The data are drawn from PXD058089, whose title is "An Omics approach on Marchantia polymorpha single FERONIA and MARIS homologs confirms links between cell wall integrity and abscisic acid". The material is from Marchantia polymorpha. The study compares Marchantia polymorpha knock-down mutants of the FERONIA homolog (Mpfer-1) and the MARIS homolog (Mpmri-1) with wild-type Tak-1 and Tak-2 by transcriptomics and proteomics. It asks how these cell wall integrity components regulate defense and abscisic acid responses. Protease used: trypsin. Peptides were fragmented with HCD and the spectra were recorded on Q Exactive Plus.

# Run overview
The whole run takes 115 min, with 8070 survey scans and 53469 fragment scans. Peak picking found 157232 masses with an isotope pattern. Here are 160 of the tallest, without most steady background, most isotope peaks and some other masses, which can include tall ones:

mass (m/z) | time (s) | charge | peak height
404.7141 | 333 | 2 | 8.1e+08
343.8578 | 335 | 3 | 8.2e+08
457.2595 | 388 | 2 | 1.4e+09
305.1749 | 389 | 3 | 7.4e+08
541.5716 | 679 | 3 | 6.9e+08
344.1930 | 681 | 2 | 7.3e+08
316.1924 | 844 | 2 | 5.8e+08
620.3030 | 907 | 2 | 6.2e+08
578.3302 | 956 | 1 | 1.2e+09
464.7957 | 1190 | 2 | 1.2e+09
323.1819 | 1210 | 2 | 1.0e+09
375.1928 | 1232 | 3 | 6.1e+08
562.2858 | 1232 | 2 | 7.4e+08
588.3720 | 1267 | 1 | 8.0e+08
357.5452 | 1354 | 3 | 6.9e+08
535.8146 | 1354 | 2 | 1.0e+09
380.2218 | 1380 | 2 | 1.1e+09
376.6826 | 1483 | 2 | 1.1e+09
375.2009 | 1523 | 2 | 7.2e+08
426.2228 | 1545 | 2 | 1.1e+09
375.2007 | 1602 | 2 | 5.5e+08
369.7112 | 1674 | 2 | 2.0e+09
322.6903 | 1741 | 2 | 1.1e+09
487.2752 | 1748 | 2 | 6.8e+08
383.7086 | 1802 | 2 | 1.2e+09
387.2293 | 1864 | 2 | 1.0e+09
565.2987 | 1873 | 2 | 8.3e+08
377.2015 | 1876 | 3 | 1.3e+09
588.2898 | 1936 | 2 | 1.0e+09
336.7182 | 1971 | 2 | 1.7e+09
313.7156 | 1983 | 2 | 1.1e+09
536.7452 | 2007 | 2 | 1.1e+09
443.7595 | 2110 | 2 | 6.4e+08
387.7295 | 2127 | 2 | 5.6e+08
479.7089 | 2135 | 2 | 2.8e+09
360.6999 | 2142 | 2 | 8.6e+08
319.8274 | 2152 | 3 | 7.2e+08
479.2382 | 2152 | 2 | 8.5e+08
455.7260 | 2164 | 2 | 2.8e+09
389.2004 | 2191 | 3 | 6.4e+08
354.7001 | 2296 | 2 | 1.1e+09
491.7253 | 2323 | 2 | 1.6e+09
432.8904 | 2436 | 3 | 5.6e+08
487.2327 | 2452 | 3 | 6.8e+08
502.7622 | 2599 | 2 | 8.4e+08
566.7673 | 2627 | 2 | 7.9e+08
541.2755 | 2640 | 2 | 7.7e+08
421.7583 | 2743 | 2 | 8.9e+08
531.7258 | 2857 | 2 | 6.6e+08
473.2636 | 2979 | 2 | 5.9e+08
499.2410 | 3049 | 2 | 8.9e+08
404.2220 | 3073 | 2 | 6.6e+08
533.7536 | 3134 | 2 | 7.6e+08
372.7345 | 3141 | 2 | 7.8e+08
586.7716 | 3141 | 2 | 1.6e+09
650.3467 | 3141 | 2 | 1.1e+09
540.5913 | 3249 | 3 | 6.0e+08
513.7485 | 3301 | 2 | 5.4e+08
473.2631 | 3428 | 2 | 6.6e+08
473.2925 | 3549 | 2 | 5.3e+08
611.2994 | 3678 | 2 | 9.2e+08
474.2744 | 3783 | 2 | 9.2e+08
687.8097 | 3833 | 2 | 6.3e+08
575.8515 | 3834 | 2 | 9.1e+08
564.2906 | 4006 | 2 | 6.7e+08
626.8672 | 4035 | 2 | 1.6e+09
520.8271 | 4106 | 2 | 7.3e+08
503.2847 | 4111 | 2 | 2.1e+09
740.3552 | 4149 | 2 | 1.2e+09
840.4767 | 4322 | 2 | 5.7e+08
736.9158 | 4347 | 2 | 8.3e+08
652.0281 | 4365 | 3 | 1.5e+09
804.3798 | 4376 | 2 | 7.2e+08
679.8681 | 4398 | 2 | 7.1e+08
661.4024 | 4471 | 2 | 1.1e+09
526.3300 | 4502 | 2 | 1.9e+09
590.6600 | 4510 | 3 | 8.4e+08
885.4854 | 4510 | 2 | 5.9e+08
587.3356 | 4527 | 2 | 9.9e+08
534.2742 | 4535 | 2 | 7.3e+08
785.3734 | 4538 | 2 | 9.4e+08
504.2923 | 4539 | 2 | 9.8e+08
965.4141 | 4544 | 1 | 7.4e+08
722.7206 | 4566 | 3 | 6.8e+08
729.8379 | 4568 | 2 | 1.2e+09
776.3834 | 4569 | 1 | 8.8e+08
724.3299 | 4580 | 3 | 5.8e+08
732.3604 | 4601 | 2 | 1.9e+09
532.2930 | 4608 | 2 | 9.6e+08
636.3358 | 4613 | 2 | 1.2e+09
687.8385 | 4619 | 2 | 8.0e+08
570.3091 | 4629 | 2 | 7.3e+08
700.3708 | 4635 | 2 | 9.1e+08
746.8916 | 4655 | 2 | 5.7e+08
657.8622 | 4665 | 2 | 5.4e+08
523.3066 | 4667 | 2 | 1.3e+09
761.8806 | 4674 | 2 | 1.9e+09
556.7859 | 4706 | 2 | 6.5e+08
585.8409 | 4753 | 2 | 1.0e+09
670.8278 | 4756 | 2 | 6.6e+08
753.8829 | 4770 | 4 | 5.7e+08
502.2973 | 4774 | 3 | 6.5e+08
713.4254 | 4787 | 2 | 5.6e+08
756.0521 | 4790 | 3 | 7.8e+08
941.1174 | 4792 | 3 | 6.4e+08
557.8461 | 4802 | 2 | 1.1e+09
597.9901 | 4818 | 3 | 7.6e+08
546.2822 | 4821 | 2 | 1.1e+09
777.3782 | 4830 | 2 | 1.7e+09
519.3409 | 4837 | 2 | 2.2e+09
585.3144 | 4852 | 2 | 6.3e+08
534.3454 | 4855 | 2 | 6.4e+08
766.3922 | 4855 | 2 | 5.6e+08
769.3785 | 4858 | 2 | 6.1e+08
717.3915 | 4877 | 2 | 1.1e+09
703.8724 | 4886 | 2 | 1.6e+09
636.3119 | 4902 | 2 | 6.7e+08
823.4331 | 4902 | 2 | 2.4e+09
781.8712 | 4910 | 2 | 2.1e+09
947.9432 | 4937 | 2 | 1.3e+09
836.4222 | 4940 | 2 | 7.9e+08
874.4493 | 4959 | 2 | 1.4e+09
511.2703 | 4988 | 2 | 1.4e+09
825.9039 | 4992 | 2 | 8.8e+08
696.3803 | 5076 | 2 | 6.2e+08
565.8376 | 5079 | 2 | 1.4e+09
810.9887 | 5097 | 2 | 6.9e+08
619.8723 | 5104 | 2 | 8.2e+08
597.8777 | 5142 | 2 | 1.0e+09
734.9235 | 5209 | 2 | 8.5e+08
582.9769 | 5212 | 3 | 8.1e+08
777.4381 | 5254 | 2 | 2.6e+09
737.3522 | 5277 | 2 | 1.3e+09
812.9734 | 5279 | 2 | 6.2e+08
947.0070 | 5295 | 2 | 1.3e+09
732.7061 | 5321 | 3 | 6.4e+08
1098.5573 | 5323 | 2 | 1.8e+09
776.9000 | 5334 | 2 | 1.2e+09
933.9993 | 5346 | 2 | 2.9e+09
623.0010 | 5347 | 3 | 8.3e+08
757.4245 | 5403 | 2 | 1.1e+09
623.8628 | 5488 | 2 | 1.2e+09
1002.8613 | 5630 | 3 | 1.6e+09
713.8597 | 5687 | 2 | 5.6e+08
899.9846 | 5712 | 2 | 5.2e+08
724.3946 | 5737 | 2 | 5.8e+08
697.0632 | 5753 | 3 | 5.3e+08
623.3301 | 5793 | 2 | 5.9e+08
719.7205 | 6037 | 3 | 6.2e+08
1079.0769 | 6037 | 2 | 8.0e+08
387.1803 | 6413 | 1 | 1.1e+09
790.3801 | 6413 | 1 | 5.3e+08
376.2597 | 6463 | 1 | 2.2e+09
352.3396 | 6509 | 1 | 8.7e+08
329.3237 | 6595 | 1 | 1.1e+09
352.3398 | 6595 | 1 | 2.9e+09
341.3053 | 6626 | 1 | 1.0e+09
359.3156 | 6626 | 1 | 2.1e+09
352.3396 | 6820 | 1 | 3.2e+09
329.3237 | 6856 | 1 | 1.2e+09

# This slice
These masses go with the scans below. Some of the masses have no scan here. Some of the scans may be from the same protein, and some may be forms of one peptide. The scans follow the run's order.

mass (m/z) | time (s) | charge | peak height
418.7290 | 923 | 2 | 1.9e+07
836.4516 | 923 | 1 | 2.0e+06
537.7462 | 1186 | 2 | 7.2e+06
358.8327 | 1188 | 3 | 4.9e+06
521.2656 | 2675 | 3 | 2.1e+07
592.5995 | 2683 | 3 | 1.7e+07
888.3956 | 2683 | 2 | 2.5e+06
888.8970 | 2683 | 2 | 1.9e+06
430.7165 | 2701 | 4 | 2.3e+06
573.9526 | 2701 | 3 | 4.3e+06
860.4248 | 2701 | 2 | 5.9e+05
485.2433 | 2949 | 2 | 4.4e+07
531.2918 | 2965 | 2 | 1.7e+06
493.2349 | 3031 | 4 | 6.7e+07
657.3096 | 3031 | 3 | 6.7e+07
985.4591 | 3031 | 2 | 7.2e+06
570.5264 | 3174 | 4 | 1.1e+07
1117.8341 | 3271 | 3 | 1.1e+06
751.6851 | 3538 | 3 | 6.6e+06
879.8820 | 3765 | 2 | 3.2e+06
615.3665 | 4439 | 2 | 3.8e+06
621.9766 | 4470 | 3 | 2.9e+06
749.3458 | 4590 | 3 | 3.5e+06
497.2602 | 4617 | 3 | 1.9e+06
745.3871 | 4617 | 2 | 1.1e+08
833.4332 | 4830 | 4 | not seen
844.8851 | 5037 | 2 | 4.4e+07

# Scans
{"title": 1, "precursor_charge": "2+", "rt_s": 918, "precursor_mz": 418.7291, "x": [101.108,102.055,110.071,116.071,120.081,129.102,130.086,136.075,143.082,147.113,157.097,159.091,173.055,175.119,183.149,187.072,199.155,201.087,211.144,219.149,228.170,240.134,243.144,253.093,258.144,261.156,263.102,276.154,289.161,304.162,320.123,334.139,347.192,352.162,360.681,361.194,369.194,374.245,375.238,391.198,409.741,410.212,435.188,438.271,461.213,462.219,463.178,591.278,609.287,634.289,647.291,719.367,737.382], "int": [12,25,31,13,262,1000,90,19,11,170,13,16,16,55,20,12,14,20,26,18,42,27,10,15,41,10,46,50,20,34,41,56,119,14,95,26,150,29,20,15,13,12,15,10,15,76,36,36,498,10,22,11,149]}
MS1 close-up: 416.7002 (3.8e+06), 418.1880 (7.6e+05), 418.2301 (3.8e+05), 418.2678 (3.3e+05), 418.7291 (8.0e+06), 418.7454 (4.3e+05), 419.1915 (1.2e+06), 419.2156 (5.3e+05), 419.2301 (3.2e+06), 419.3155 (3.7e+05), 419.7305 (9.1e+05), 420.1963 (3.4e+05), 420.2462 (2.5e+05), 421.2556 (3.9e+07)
Best match: VKFDAEK
Conf.: fairly high
Competing matches: n/a
Fragment assignments:
immonium K 101.11
immonium E 102.06
immonium F 120.08
y1-18 129.10
y1-17 130.09
y1 147.11
int(DA) 187.07
int(AE) 201.09
b2-17 211.14
b2 228.17
y2-18 258.14
int(FD) 263.10
y2 276.15
int(FDA) 334.14
y3 347.19
y6-17^2 360.68
y6^2 369.19
b3 375.24
int(KFD) 391.20
p-17^2 410.21
y4 462.22
int(FDAE) 463.18
y5-18 591.28
y5 609.29
y6-18 719.37
y6 737.38

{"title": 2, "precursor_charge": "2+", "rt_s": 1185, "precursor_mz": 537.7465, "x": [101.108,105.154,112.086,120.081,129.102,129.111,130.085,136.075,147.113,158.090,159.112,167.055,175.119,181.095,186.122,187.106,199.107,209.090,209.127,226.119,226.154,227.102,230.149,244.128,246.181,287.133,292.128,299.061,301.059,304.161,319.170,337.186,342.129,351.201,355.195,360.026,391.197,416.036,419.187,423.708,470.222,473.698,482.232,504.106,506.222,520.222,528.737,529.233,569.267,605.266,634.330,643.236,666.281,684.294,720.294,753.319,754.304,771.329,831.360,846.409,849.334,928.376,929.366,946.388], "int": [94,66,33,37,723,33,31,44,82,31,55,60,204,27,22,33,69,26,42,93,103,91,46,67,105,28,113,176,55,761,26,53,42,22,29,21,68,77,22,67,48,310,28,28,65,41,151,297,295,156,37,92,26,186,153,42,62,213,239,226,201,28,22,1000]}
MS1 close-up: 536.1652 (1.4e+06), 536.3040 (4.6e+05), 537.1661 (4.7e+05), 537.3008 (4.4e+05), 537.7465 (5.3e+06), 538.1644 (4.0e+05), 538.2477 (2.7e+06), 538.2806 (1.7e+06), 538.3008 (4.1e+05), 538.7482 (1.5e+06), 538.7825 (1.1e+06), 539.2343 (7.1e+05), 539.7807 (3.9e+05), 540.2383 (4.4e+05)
Best match: KPEDWDER
Conf.: high
Competing matches: n/a
Fragment assignments:
a1 101.11
immonium R-17 112.09
y1-17 158.09
y1 175.12
b2-17 209.13
b2 226.15
b4-17^2 227.10
y2-17 287.13
y2 304.16
b3-18 337.19
int(PED) 342.13
b3 355.20
y3 419.19
b4 470.22
y7^2 473.70
p-18^2 528.74
p-17^2 529.23
y4 605.27
int(PEDWD) 643.24
y5 720.29
b6-18 753.32
b6-17 754.30
b6 771.33
y6 849.33
y7-18 928.38
y7-17 929.37
y7 946.39

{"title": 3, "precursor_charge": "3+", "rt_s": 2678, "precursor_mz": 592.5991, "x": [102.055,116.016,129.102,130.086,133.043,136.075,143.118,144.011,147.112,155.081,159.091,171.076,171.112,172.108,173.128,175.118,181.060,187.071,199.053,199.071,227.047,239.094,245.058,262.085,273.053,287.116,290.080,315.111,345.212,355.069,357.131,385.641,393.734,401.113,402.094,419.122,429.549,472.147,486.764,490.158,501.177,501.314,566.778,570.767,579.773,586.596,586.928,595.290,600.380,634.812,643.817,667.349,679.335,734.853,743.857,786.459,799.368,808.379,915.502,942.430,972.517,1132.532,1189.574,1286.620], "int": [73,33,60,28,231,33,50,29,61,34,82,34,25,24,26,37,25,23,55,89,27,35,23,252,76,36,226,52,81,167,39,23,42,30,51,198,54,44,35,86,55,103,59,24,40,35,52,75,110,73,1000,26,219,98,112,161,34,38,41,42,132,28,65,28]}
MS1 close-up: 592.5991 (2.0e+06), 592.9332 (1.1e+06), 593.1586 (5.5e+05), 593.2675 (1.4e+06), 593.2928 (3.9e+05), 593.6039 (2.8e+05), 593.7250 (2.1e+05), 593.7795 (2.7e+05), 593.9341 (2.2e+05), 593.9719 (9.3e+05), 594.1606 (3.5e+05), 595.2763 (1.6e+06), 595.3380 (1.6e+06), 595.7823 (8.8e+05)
Best match: C(cam)EEAPGC(cam)GEWVRPTK
Conf.: high
Competing matches: n/a
Fragment assignments:
immonium E 102.06
y1-18 129.10
y1-17 130.09
a1 133.04
y1 147.11
int(PG) 155.08
immonium W 159.09
int(GE) 187.07
a2 262.09
b2 290.08
int(PGC(cam)) 315.11
y3 345.21
y6^2 393.73
b3-18 401.11
b3 419.12
b4-18 472.15
y8^2 486.76
b4 490.16
int(PGC(cam)GE) 501.18
y4 501.31
y9^2 566.78
p-18^3 586.60
p-17^3 586.93
y10^2 595.29
y5 600.38
y11-18^2 634.81
y11^2 643.82
y12^2 679.34
y13-18^2 734.85
y13^2 743.86
y6 786.46
y14-18^2 799.37
y14^2 808.38
y7 915.50
y8 972.52
y10 1189.57
y11 1286.62

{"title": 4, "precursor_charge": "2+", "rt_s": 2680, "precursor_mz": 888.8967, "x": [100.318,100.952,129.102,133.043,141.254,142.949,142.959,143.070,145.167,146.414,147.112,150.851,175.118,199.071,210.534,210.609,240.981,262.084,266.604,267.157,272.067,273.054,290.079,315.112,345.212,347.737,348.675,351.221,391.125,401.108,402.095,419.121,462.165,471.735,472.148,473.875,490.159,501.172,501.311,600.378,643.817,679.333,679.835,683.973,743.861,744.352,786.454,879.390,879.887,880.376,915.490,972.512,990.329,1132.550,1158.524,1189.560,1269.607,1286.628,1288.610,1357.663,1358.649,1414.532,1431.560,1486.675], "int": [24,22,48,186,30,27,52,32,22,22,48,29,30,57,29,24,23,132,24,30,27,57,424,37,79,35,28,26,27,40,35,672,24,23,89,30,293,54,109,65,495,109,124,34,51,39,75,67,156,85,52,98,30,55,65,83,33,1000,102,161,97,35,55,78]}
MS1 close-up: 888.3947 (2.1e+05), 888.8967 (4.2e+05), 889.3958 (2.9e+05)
Best match: C(cam)EEAPGC(cam)GEWVRPTK via the M+1 peak
Conf.: high
Competing matches: n/a
Fragment assignments:
y1-18 129.10
a1 133.04
y1 147.11
a2 262.08
b2-18 272.07
b2 290.08
int(PGC(cam)) 315.11
y3 345.21
a3 391.13
b3-18 401.11
b3 419.12
a4 462.17
b4-18 472.15
b4 490.16
int(PGC(cam)GE) 501.17
y4 501.31
y5 600.38
y11^2 643.82
y12^2 679.33
y12^2+i 679.84
y13^2 743.86
y6 786.45
p-18^2 879.39
p-17^2 879.89
y7 915.49
y8 972.51
b9 990.33
y9 1132.55
y10 1189.56
y11-17 1269.61
y11 1286.63
y12 1357.66
b12-17 1414.53
b12 1431.56

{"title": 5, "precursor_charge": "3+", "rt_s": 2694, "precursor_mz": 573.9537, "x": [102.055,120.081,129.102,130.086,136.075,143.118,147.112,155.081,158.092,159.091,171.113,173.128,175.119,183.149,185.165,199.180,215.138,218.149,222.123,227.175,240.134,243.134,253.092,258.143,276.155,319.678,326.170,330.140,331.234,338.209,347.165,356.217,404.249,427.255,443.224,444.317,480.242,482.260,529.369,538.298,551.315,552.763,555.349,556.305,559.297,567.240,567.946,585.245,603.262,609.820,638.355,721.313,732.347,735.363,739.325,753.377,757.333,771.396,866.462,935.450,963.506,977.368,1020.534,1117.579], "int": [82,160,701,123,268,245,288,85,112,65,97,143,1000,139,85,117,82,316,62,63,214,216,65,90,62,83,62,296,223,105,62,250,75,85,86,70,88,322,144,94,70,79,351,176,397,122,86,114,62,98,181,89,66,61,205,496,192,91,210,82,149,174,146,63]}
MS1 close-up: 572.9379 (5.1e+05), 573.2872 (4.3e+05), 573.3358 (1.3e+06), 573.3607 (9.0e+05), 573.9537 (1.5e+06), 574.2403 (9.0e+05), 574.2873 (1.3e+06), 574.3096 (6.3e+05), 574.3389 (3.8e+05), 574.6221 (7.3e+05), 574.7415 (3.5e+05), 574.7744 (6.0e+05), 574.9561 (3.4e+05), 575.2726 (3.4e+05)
Best match: EKEDTPGPLDSFKEK
Conf.: high
Competing matches: n/a
Fragment assignments:
a1 102.06
immonium F 120.08
y1-18 129.10
y1-17 130.09
y1 147.11
b2-18 240.13
b2 258.14
y2 276.16
y5^2 319.68
int(PLD) 326.17
y3 404.25
int(PGPLD) 480.24
y8^2 482.26
y4 551.32
y10^2 559.30
p-18^3 567.95
b5-18 585.25
b5 603.26
y11^2 609.82
y5 638.36
y6-18 735.36
b7-18 739.33
y6 753.38
b7 757.33
y7 866.46
y8 963.51
y9 1020.53
y10 1117.58

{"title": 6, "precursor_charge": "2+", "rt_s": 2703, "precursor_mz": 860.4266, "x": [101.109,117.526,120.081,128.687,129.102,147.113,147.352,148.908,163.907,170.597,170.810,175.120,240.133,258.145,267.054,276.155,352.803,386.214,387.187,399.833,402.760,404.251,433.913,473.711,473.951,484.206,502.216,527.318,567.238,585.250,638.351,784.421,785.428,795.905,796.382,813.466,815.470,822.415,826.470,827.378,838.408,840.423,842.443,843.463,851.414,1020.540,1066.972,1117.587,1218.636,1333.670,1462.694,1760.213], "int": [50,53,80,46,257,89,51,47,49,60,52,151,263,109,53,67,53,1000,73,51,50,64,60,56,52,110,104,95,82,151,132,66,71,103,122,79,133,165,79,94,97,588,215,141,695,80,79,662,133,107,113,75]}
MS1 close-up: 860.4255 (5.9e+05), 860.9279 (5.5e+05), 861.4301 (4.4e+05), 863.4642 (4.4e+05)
The same neutral mass as scan 5, in a different charge state and at about the same time. Shared peaks include that scan's b2, y1, y2, y3, y5, y9 and y10.
Best match: EKEDTPGPLDSFKEK
Conf.: high
Competing matches: n/a
Fragment assignments:
immonium K 101.11
immonium F 120.08
y1-18 129.10
y1 147.11
b2-18 240.13
b2 258.15
y2 276.16
b3 387.19
y3 404.25
b4-18 484.21
b4 502.22
b5-18 585.25
y5 638.35
y14^2 795.91
p-18^2 851.41
y9 1020.54
y10 1117.59
y11 1218.64
y12 1333.67
y13 1462.69

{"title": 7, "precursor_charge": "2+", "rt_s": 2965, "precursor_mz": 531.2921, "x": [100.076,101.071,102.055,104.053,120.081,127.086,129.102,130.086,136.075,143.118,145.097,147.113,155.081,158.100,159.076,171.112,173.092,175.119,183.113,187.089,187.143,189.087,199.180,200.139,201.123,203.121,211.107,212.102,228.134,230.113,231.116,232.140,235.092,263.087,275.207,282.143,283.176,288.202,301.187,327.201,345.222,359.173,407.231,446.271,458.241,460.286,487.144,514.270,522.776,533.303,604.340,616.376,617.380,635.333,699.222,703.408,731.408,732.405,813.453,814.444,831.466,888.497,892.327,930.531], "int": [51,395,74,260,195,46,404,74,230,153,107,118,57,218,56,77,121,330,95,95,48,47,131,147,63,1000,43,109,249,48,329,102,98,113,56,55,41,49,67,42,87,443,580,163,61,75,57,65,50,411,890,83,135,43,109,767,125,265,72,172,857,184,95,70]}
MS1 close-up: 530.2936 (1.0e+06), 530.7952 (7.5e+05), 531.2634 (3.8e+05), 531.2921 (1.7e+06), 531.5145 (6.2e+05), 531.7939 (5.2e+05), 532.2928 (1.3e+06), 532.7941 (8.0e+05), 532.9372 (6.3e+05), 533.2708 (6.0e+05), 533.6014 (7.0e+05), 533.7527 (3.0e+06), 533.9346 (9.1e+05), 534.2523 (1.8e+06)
Best match: MVQVASTLGR
Conf.: high
Competing matches: n/a
Fragment assignments:
immonium Q 101.07
immonium M 104.05
int(VA-28) 143.12
int(AS) 159.08
int(VA) 171.11
y1 175.12
int(ST) 189.09
int(VQ-28) 200.14
a2 203.12
int(VQ) 228.13
b2 231.12
y2 232.14
int(VQV) 327.20
y3 345.22
b3 359.17
y8-18^2 407.23
y4 446.27
b4 458.24
p-17^2 522.78
y5 533.30
y6 604.34
y7 703.41
y8-18 813.45
y8-17 814.44
y8 831.47
y9 930.53

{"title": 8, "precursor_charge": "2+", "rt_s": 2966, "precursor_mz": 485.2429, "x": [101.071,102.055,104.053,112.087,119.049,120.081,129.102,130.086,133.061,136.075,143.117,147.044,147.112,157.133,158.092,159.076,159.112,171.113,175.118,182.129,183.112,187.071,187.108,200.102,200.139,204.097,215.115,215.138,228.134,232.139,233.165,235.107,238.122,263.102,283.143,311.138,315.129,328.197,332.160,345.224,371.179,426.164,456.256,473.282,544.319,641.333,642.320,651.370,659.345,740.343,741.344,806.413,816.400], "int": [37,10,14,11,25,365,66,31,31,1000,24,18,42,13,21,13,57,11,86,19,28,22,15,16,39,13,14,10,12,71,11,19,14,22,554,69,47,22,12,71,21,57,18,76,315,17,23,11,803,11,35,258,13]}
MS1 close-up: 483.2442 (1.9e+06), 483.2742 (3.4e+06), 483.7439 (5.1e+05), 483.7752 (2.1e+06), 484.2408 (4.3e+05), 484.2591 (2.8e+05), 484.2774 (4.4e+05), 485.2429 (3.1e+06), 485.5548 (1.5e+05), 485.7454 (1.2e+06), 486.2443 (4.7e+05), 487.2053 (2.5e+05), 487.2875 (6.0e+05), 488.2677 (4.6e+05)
Best match: YFDAQIGR
Conf.: high
Competing matches: n/a
Fragment assignments:
immonium Q 101.07
immonium R-17 112.09
immonium F 120.08
immonium Y 136.08
int(IG-28) 143.12
y1-17 158.09
int(DA-28) 159.08
int(IG) 171.11
y1 175.12
int(DA) 187.07
int(AQ) 200.10
y2-17 215.12
y2 232.14
int(FD-28) 235.11
int(FD) 263.10
a2 283.14
b2 311.14
int(DAQ) 315.13
y3-17 328.20
y3 345.22
b3 426.16
y4-17 456.26
y4 473.28
y5 544.32
y6-18 641.33
y6-17 642.32
y6 659.35
y7 806.41

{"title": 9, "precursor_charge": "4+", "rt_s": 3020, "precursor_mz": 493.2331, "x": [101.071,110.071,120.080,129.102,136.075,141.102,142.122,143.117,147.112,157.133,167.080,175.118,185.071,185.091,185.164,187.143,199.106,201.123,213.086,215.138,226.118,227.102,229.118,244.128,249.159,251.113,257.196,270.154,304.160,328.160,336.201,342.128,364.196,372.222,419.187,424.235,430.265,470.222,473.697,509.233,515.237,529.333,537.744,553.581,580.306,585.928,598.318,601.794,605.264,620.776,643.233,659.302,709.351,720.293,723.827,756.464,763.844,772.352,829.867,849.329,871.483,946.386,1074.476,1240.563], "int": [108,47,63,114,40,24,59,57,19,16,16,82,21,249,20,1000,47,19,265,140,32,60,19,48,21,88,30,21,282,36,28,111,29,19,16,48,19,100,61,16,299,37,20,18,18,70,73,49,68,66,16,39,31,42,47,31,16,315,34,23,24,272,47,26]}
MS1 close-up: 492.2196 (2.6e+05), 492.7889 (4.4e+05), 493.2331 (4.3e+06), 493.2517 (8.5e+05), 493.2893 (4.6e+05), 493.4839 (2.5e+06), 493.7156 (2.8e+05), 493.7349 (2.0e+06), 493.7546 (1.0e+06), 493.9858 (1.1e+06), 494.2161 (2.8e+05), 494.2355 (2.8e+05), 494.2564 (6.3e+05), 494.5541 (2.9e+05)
Against scan 2, the neutral mass is about 895.42 Da heavier. Shared peaks include scan 2's y1, y2, y3, y4, y5, y6, y7 and y7^2.
Best match: TIPDPEDKKPEDWDER
Conf.: high
Competing matches: n/a
Fragment assignments:
y1 175.12
int(PD-28) 185.09
a2 187.14
int(PE-28) 199.11
int(PD) 213.09
b2 215.14
int(PE) 227.10
int(DK) 244.13
int(KK) 257.20
y2 304.16
int(DPE) 342.13
int(DKK) 372.22
y3 419.19
int(PEDK) 470.22
y7^2 473.70
y12^3 515.24
y8^2 537.74
y13^3 553.58
y14^3 585.93
int(PEDKK) 598.32
y9^2 601.79
y4 605.26
int(PEDWD) 643.23
y10^2 659.30
y5 720.29
y11^2 723.83
y12-17^2 763.84
y12^2 772.35
y13^2 829.87
y6 849.33
y7 946.39
y8 1074.48

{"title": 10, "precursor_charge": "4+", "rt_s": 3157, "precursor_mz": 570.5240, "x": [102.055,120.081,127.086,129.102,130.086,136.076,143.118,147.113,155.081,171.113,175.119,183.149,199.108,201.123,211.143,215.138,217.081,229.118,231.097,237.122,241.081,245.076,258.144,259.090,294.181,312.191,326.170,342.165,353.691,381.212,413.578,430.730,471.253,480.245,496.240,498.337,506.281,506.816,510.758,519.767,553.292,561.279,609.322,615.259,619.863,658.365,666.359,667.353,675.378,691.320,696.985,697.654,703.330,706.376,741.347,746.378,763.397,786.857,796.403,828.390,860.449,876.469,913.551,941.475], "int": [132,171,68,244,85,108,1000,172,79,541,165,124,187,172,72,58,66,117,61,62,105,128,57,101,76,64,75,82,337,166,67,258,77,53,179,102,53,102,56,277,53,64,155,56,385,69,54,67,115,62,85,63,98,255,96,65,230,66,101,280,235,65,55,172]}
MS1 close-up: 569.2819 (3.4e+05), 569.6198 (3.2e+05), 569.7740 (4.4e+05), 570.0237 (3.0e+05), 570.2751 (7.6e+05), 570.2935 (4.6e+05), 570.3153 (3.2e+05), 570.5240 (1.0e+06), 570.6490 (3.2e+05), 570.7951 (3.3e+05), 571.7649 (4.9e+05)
Best match: AVEEEEKEKEDTPGPLDSFK via the M+2 peak
Conf.: fairly high
Competing matches: n/a
Fragment assignments:
immonium E 102.06
immonium F 120.08
int(PG-28) 127.09
y1-18 129.10
y1-17 130.09
a2 143.12
y1 147.11
int(PG) 155.08
b2 171.11
int(PL-28) 183.15
int(TP) 199.11
int(VE-28) 201.12
int(PL) 211.14
int(DT) 217.08
int(VE) 229.12
int(EE-28) 231.10
int(EE-18) 241.08
int(ED) 245.08
int(EK) 258.14
int(EE) 259.09
y2 294.18
int(PLD) 326.17
y6^2 353.69
y3 381.21
y8^2 430.73
int(PGPLD) 480.25
y4 496.24
y5 609.32
y6 706.38
y7-17 746.38
y7 763.40
y8 860.45

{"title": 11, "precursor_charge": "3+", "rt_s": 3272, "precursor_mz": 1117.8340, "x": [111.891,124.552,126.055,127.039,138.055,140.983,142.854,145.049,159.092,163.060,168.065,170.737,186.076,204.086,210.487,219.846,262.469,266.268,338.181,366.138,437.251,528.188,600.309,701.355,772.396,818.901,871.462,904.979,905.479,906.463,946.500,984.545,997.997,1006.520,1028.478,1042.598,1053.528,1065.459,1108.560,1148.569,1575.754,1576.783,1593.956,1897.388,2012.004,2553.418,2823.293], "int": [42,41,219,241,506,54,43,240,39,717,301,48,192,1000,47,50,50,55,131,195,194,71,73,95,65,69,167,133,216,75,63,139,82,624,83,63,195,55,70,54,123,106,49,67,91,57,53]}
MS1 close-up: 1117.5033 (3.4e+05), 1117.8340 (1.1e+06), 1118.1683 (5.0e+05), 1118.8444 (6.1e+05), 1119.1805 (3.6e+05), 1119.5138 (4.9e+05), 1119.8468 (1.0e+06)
Best match: LSHVYTAVIYSN(HexNAc2Hex7)NTVK via the M+2 peak
Conf.: fairly high
Competing matches: n/a
Fragment assignments:
ox HexNAc fragment 138.06
ox HexNAc-2H2O 168.07
ox HexNAc-H2O 186.08
ox HexNAc 204.09
b3 338.18
ox HexHexNAc 366.14
b4 437.25
ox Hex2HexNAc 528.19
b5 600.31
b6 701.36
b7 772.40
b8 871.46
Y0^2 904.98
Y0^2+i 905.48
b9 984.55
Y1^2 1006.52
Y1 2012.00

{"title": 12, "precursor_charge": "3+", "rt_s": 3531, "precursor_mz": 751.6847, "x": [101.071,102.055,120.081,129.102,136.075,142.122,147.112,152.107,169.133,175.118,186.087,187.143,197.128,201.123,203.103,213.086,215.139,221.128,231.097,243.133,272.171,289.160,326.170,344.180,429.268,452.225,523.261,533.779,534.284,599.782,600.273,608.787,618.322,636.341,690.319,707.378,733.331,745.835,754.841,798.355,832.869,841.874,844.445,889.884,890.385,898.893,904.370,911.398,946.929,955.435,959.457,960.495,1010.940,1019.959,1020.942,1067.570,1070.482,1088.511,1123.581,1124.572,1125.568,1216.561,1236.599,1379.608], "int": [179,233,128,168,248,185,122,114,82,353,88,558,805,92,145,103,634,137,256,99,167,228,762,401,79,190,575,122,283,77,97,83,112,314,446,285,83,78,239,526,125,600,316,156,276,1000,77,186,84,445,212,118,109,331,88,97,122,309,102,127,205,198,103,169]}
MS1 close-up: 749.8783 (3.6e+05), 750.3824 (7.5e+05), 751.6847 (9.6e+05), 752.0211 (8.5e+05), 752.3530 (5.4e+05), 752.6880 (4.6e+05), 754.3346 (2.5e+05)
Best match: LTEINSSEYQEDHAIAYNR
Conf.: high
Competing matches: n/a
Fragment assignments:
immonium Q 101.07
immonium E 102.06
immonium Y 136.08
y1 175.12
a2 187.14
b2-18 197.13
int(TE-28) 203.10
int(TE-18) 213.09
b2 215.14
int(TE) 231.10
int(EI) 243.13
y2 289.16
b3-18 326.17
b3 344.18
y3 452.23
y4 523.26
y10-18^2 599.78
y10-17^2 600.27
y10^2 608.79
y5 636.34
y11^2 690.32
y6 707.38
y12-18^2 745.84
y12^2 754.84
y13^2 798.36
y14-18^2 832.87
y14^2 841.87
y7 844.45
y15-18^2 889.88
y15-17^2 890.39
y15^2 898.89
y16-17^2 946.93
y16^2 955.44
y8 959.46
y17-18^2 1010.94
y17^2 1019.96
y18^2 1070.48
y9 1088.51
y10 1216.56

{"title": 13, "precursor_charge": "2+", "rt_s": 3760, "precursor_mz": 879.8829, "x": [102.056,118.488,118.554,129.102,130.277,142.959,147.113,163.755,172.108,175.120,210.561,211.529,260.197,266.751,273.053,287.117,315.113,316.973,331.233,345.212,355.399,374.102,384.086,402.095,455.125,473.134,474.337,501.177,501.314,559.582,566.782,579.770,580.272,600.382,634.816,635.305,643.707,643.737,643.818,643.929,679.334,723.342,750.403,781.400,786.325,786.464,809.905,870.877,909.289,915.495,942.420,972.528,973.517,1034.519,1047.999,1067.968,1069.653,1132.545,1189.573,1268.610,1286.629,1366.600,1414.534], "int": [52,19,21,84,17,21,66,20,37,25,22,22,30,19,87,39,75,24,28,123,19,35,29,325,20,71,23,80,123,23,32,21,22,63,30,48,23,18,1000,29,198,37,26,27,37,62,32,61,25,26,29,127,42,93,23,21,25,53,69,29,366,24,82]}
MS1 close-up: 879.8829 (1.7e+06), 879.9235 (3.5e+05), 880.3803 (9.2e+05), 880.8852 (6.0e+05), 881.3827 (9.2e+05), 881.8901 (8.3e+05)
Compared with scan 3, this peptide measures about 17.02 Da lighter. Recurring here: that scan's y6, y7, y8, y9^2, y10, y11, y11^2 and y12^2. Shifted by that mass: scan 3's b2 to 273.05, b3 to 402.10, b4 to 473.13.
Best match: C(pyrocam)EEAPGC(cam)GEWVRPTK
Conf.: medium
Competing matches: n/a
Fragment assignments:
immonium E 102.06
y1-18 129.10
y1 147.11
b2 273.05
int(PGC(cam)) 315.11
y3 345.21
a3 374.10
b3-18 384.09
b3 402.10
b4-18 455.13
b4 473.13
int(PGC(cam)GE) 501.18
y4 501.31
y9^2 566.78
y5 600.38
y11-18^2 634.82
y11-17^2 635.31
y11^2 643.82
y12^2 679.33
y6 786.46
p-18^2 870.88
y7 915.50
y8 972.53
y9 1132.55
y10 1189.57
y11-18 1268.61
y11 1286.63
b12 1414.53

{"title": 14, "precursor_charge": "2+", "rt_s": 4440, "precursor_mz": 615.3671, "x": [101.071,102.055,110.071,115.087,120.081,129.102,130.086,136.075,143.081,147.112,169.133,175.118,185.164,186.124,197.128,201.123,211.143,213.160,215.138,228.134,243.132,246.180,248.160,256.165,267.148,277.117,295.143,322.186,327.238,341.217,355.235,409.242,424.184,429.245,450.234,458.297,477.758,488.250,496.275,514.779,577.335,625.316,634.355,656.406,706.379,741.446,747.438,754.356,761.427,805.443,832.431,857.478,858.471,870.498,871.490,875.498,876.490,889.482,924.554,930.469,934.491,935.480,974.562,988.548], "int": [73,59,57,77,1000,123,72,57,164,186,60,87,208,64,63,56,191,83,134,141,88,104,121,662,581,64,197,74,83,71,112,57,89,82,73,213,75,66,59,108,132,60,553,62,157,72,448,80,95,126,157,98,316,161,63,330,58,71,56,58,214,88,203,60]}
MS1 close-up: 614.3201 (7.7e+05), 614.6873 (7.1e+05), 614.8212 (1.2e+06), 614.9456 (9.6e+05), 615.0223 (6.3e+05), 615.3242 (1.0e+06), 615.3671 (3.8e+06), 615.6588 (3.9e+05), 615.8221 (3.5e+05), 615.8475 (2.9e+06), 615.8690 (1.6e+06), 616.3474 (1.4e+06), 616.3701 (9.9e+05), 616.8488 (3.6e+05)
Best match: AALVQLGPAYVK
Conf.: high
Competing matches: n/a
Fragment assignments:
immonium Q 101.07
a2 115.09
y1-18 129.10
y1-17 130.09
immonium Y 136.08
b2 143.08
y1 147.11
y2 246.18
b3 256.17
a4 327.24
int(LVQ) 341.22
b4 355.24
y3 409.24
y5 577.34
y6 634.36
y7 747.44
y8-17 858.47
y8 875.50
y9 974.56

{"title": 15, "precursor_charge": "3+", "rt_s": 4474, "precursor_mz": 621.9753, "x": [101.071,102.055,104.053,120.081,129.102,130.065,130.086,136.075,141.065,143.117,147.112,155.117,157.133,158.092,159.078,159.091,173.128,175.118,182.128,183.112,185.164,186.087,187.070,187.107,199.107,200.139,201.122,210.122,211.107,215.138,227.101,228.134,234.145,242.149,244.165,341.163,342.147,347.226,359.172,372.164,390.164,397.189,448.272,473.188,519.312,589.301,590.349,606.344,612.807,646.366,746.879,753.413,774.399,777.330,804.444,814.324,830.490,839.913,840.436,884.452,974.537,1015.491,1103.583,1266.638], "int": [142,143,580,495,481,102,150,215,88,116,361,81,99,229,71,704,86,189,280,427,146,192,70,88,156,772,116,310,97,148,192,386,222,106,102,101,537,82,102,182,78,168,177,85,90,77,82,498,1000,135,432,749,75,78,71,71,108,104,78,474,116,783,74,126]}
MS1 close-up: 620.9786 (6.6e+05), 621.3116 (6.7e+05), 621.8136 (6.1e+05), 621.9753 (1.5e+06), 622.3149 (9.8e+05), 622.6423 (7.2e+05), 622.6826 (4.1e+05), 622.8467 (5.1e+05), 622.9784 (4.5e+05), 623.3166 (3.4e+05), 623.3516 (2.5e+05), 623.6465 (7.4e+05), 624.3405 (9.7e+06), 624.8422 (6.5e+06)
Best match: NAWPEYEGLDVSEVKK
Conf.: high
Competing matches: n/a
Fragment assignments:
immonium E 102.06
y1-18 129.10
y1-17 130.09
immonium Y 136.08
y1 147.11
a2 158.09
immonium W 159.09
b2 186.09
b3 372.16
int(PEY) 390.16
y5 590.35
y13^2 746.88
y7 804.44
y14^2 839.91
y9 974.54
y10 1103.58
y11 1266.64
Probable co-eluting peptide: QVMMFSATLSK, 2+, precursor 621.82. Ions: b2 228.13, y2 234.15, y3 347.23, b3 359.17, y4 448.27, y5 519.31, y6 606.34, y7 753.41, y8 884.45, y9 1015.49

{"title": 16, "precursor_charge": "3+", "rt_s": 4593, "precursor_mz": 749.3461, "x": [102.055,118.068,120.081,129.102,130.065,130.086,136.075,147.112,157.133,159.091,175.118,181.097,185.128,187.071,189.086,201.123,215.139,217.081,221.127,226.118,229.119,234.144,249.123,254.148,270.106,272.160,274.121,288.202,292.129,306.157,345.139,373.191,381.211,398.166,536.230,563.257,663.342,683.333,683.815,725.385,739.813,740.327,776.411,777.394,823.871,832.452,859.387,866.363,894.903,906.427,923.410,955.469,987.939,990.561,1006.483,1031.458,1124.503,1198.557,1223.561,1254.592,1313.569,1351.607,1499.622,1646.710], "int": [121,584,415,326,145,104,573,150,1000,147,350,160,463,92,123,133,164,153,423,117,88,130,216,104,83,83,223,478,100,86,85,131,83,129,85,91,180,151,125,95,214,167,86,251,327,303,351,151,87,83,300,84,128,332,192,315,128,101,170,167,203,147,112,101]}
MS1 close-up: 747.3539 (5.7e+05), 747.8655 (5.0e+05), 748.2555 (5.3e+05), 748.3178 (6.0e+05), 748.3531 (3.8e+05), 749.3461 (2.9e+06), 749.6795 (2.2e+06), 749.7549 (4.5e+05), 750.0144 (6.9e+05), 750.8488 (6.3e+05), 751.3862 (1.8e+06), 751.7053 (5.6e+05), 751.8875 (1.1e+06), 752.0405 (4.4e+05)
Best match: ALSEGAAFWDDQTEKDTFSK
Conf.: high
Competing matches: n/a
Fragment assignments:
immonium E 102.06
immonium F 120.08
y1-18 129.10
y1-17 130.09
y1 147.11
a2 157.13
immonium W 159.09
b2 185.13
y2 234.14
b3-18 254.15
b3 272.16
int(DQT) 345.14
y3 381.21
y6 725.39
y13^2 823.87
y14^2 859.39
y15^2 894.90
y16^2 923.41
y8 955.47
y17^2 987.94
y18^2 1031.46
y10 1198.56
y11 1313.57
y13 1646.71

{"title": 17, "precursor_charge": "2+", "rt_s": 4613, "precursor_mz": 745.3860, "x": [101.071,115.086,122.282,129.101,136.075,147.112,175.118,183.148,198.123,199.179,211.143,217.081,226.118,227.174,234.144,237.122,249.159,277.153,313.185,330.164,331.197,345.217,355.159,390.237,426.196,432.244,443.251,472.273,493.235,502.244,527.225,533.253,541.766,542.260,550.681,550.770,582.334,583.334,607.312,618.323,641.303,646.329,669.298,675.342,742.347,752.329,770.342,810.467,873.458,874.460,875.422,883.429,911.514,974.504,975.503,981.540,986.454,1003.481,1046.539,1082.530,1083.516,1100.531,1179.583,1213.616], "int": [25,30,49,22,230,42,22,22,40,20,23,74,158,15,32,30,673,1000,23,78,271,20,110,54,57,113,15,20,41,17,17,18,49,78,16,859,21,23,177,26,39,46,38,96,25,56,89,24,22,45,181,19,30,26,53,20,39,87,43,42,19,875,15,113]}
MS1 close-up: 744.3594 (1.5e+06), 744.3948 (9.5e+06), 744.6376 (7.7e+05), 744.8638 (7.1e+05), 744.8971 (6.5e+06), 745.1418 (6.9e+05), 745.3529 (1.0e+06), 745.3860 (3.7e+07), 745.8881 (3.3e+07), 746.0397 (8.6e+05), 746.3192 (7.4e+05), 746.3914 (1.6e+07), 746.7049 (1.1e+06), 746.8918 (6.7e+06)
Best match: YLLPQEAGWTPSK
Conf.: high
Competing matches: n/a
Fragment assignments:
immonium Q 101.07
y1-18 129.10
immonium Y 136.08
y1 147.11
int(LP-28) 183.15
int(PQ-28) 198.12
int(LL-28) 199.18
int(LP) 211.14
int(PQ) 226.12
int(LL) 227.17
y2 234.14
a2 249.16
b2 277.15
y3-18 313.19
y3 331.20
int(PQE) 355.16
b3 390.24
int(PQEA) 426.20
y4 432.24
y9-18^2 493.24
y9^2 502.24
y10-18^2 541.77
y10-17^2 542.26
y10^2 550.77
y11^2 607.31
y5 618.32
int(PQEAGW) 669.30
y6 675.34
y8 875.42
y9-17 986.45
y9 1003.48
y10-18 1082.53
y10-17 1083.52
y10 1100.53
y11 1213.62
Probable co-eluting peptide: SELLATGGIPM(ox)GIGR, 2+, precursor 744.40. Ions: y1 175.12, b2 217.08, b3 330.16, b4 443.25, y6 646.33, y9 873.46, y10 974.50

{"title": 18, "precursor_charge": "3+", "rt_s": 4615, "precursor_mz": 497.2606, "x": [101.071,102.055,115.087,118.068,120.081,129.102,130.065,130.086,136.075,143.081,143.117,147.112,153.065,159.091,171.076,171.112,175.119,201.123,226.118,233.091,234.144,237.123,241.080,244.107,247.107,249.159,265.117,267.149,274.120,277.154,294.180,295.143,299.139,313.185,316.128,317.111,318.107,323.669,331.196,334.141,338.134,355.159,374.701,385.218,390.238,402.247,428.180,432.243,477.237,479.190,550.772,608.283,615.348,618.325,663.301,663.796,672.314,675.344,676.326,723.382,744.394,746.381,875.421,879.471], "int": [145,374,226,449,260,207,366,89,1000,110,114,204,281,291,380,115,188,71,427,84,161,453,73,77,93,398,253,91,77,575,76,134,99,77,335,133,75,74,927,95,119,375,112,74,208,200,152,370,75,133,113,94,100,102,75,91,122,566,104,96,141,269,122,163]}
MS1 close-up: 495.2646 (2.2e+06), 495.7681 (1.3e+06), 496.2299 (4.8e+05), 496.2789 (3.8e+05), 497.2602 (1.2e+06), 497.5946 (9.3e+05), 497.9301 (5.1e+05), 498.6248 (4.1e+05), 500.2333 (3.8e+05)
The same neutral mass as scan 17, in a different charge state and at about the same time. Shared peaks include scan 17's y1, y2, y3, y4, y5, y6, y8 and y10^2.
Best match: YLLPQEAGWTPSK
Conf.: high
Competing matches: n/a
Fragment assignments:
immonium Q 101.07
immonium E 102.06
y1-18 129.10
y1-17 130.09
immonium Y 136.08
y1 147.11
immonium W 159.09
int(PQ) 226.12
y2 234.14
int(GW) 244.11
a2 249.16
b2 277.15
y3-18 313.19
y3 331.20
int(PQE) 355.16
b3 390.24
y4 432.24
y10^2 550.77
b5 615.35
y5 618.33
y6 675.34
b6 744.39
y7 746.38
y8 875.42

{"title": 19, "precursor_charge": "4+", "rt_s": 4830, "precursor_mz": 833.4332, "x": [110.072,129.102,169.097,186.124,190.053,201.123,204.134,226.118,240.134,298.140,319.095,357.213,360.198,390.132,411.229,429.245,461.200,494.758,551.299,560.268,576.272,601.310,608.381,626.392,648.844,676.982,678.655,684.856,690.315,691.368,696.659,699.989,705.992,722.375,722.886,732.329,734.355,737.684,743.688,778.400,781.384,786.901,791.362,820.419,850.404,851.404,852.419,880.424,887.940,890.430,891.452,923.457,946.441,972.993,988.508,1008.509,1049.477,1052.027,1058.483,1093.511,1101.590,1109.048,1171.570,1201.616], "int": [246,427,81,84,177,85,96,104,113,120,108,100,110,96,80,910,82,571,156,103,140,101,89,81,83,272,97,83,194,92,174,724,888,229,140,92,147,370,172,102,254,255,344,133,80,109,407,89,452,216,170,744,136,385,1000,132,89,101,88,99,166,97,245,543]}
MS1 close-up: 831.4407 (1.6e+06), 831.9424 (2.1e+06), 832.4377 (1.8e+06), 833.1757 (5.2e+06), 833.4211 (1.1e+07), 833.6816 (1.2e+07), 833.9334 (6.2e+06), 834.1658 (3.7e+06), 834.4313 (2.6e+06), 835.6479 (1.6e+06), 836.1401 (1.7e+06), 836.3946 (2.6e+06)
Best match: none found

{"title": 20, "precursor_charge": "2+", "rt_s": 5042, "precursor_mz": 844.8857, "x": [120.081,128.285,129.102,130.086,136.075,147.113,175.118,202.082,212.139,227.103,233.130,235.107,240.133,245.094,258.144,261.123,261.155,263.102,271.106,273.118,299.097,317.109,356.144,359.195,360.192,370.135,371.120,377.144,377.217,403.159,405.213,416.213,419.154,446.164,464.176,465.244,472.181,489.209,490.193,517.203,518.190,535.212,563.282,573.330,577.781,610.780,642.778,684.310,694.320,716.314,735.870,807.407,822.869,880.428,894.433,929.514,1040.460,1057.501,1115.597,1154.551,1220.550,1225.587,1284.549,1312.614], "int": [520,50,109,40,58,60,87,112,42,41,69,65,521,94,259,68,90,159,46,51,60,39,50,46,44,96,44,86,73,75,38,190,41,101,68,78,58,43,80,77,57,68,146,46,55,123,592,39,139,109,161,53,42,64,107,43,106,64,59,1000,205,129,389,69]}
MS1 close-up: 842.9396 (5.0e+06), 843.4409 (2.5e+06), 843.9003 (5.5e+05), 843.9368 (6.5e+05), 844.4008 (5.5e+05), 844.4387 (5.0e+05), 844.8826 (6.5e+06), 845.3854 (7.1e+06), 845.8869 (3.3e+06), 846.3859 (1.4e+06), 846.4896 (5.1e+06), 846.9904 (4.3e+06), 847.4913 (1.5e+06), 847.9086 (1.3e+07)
Best match: FDNSAPYSIMFGPDK
Conf.: high
Competing matches: n/a
Fragment assignments:
immonium F 120.08
y1-18 129.10
y1-17 130.09
immonium Y 136.08
y1 147.11
int(NS) 202.08
a2 235.11
b2-18 245.09
int(PY) 261.12
b2 263.10
int(NSA) 273.12
int(DNS-18) 299.10
int(DNS) 317.11
y3 359.20
b3 377.14
y4 416.21
b4-18 446.16
b4 464.18
b5-18 517.20
b5-17 518.19
b5 535.21
y5 563.28
y10^2 577.78
y6 694.32
y7 807.41
y8 894.43
y9 1057.50
y10 1154.55
y11 1225.59
y12 1312.61
Probable co-eluting peptide: GSLFPMC(cam)GM(ox)NLGFNK, 2+, precursor 844.88. Ions: b3 258.14, y2 261.16, b4 405.21, y4 465.24, y11 1284.55

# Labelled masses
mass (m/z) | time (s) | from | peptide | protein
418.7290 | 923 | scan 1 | VKFDAEK | Calnexin homolog (A0AAF6B6Z2)
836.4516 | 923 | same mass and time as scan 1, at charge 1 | VKFDAEK | Calnexin homolog (A0AAF6B6Z2)
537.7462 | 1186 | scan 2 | KPEDWDER | Calnexin homolog (A0AAF6B6Z2)
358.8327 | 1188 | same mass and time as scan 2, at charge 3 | KPEDWDER | Calnexin homolog (A0AAF6B6Z2)
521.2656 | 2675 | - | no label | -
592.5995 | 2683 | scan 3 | C(cam)EEAPGC(cam)GEWVRPTK | Calnexin homolog (A0AAF6B6Z2)
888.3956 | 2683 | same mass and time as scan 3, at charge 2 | C(cam)EEAPGC(cam)GEWVRPTK | Calnexin homolog (A0AAF6B6Z2)
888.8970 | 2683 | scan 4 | C(cam)EEAPGC(cam)GEWVRPTK via the M+1 peak | Calnexin homolog (A0AAF6B6Z2)
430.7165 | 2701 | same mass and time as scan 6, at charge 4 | EKEDTPGPLDSFKEK | Calnexin homolog (A0AAF6B6Z2)
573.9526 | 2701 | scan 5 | EKEDTPGPLDSFKEK | Calnexin homolog (A0AAF6B6Z2)
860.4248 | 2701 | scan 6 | EKEDTPGPLDSFKEK | Calnexin homolog (A0AAF6B6Z2)
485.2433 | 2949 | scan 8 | YFDAQIGR | Protein kinase domain-containing protein (A0A176WAA8)
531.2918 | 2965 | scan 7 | MVQVASTLGR | Protein kinase domain-containing protein (A0A176WAA8)
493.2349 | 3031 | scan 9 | TIPDPEDKKPEDWDER | Calnexin homolog (A0AAF6B6Z2)
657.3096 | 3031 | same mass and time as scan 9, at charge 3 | TIPDPEDKKPEDWDER | Calnexin homolog (A0AAF6B6Z2)
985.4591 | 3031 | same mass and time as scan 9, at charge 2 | TIPDPEDKKPEDWDER | Calnexin homolog (A0AAF6B6Z2)
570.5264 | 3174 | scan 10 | AVEEEEKEKEDTPGPLDSFK via the M+2 peak | Calnexin homolog (A0AAF6B6Z2)
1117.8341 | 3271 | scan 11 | LSHVYTAVIYSN(HexNAc2Hex7)NTVK via the M+2 peak | Calnexin homolog (A0AAF6B6Z2)
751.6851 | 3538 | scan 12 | LTEINSSEYQEDHAIAYNR | AAA+ ATPase domain-containing protein (A0A176VZ70)
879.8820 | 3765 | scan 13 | C(pyrocam)EEAPGC(cam)GEWVRPTK (uncertain) | Calnexin homolog (A0AAF6B6Z2), if the peptide is right
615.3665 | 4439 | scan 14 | AALVQLGPAYVK | Protein kinase domain-containing protein (A0A176WAA8)
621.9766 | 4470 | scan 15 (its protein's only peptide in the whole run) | NAWPEYEGLDVSEVKK | Uncharacterized protein (A0A176WDS7) (rests on one peptide)
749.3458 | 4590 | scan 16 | ALSEGAAFWDDQTEKDTFSK | Protein kinase domain-containing protein (A0A176WAA8)
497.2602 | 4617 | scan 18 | YLLPQEAGWTPSK | Calnexin homolog (A0AAF6B6Z2)
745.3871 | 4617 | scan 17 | YLLPQEAGWTPSK | Calnexin homolog (A0AAF6B6Z2)
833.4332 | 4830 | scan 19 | no label | -
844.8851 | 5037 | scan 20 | FDNSAPYSIMFGPDK | Calnexin homolog (A0AAF6B6Z2)

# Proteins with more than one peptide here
- Scans 1, 2, 3, 4, 5, 6, 9, 10, 11, 17, 18 and 20: 9 peptides of Calnexin homolog (Mp_4g06370, A0AAF6B6Z2). These scans cover residues 112-139, 176-191, 218-233, 303-317, 399-405 and 408-429 of its 539 residues. Scan 13 may belong here too.
- Scans 7, 8, 14 and 16: 4 peptides of Protein kinase domain-containing protein (AXG93_4831s1110, A0A176WAA8). These scans cover residues 55-74, 113-122, 128-135 and 149-160 of its 737 residues.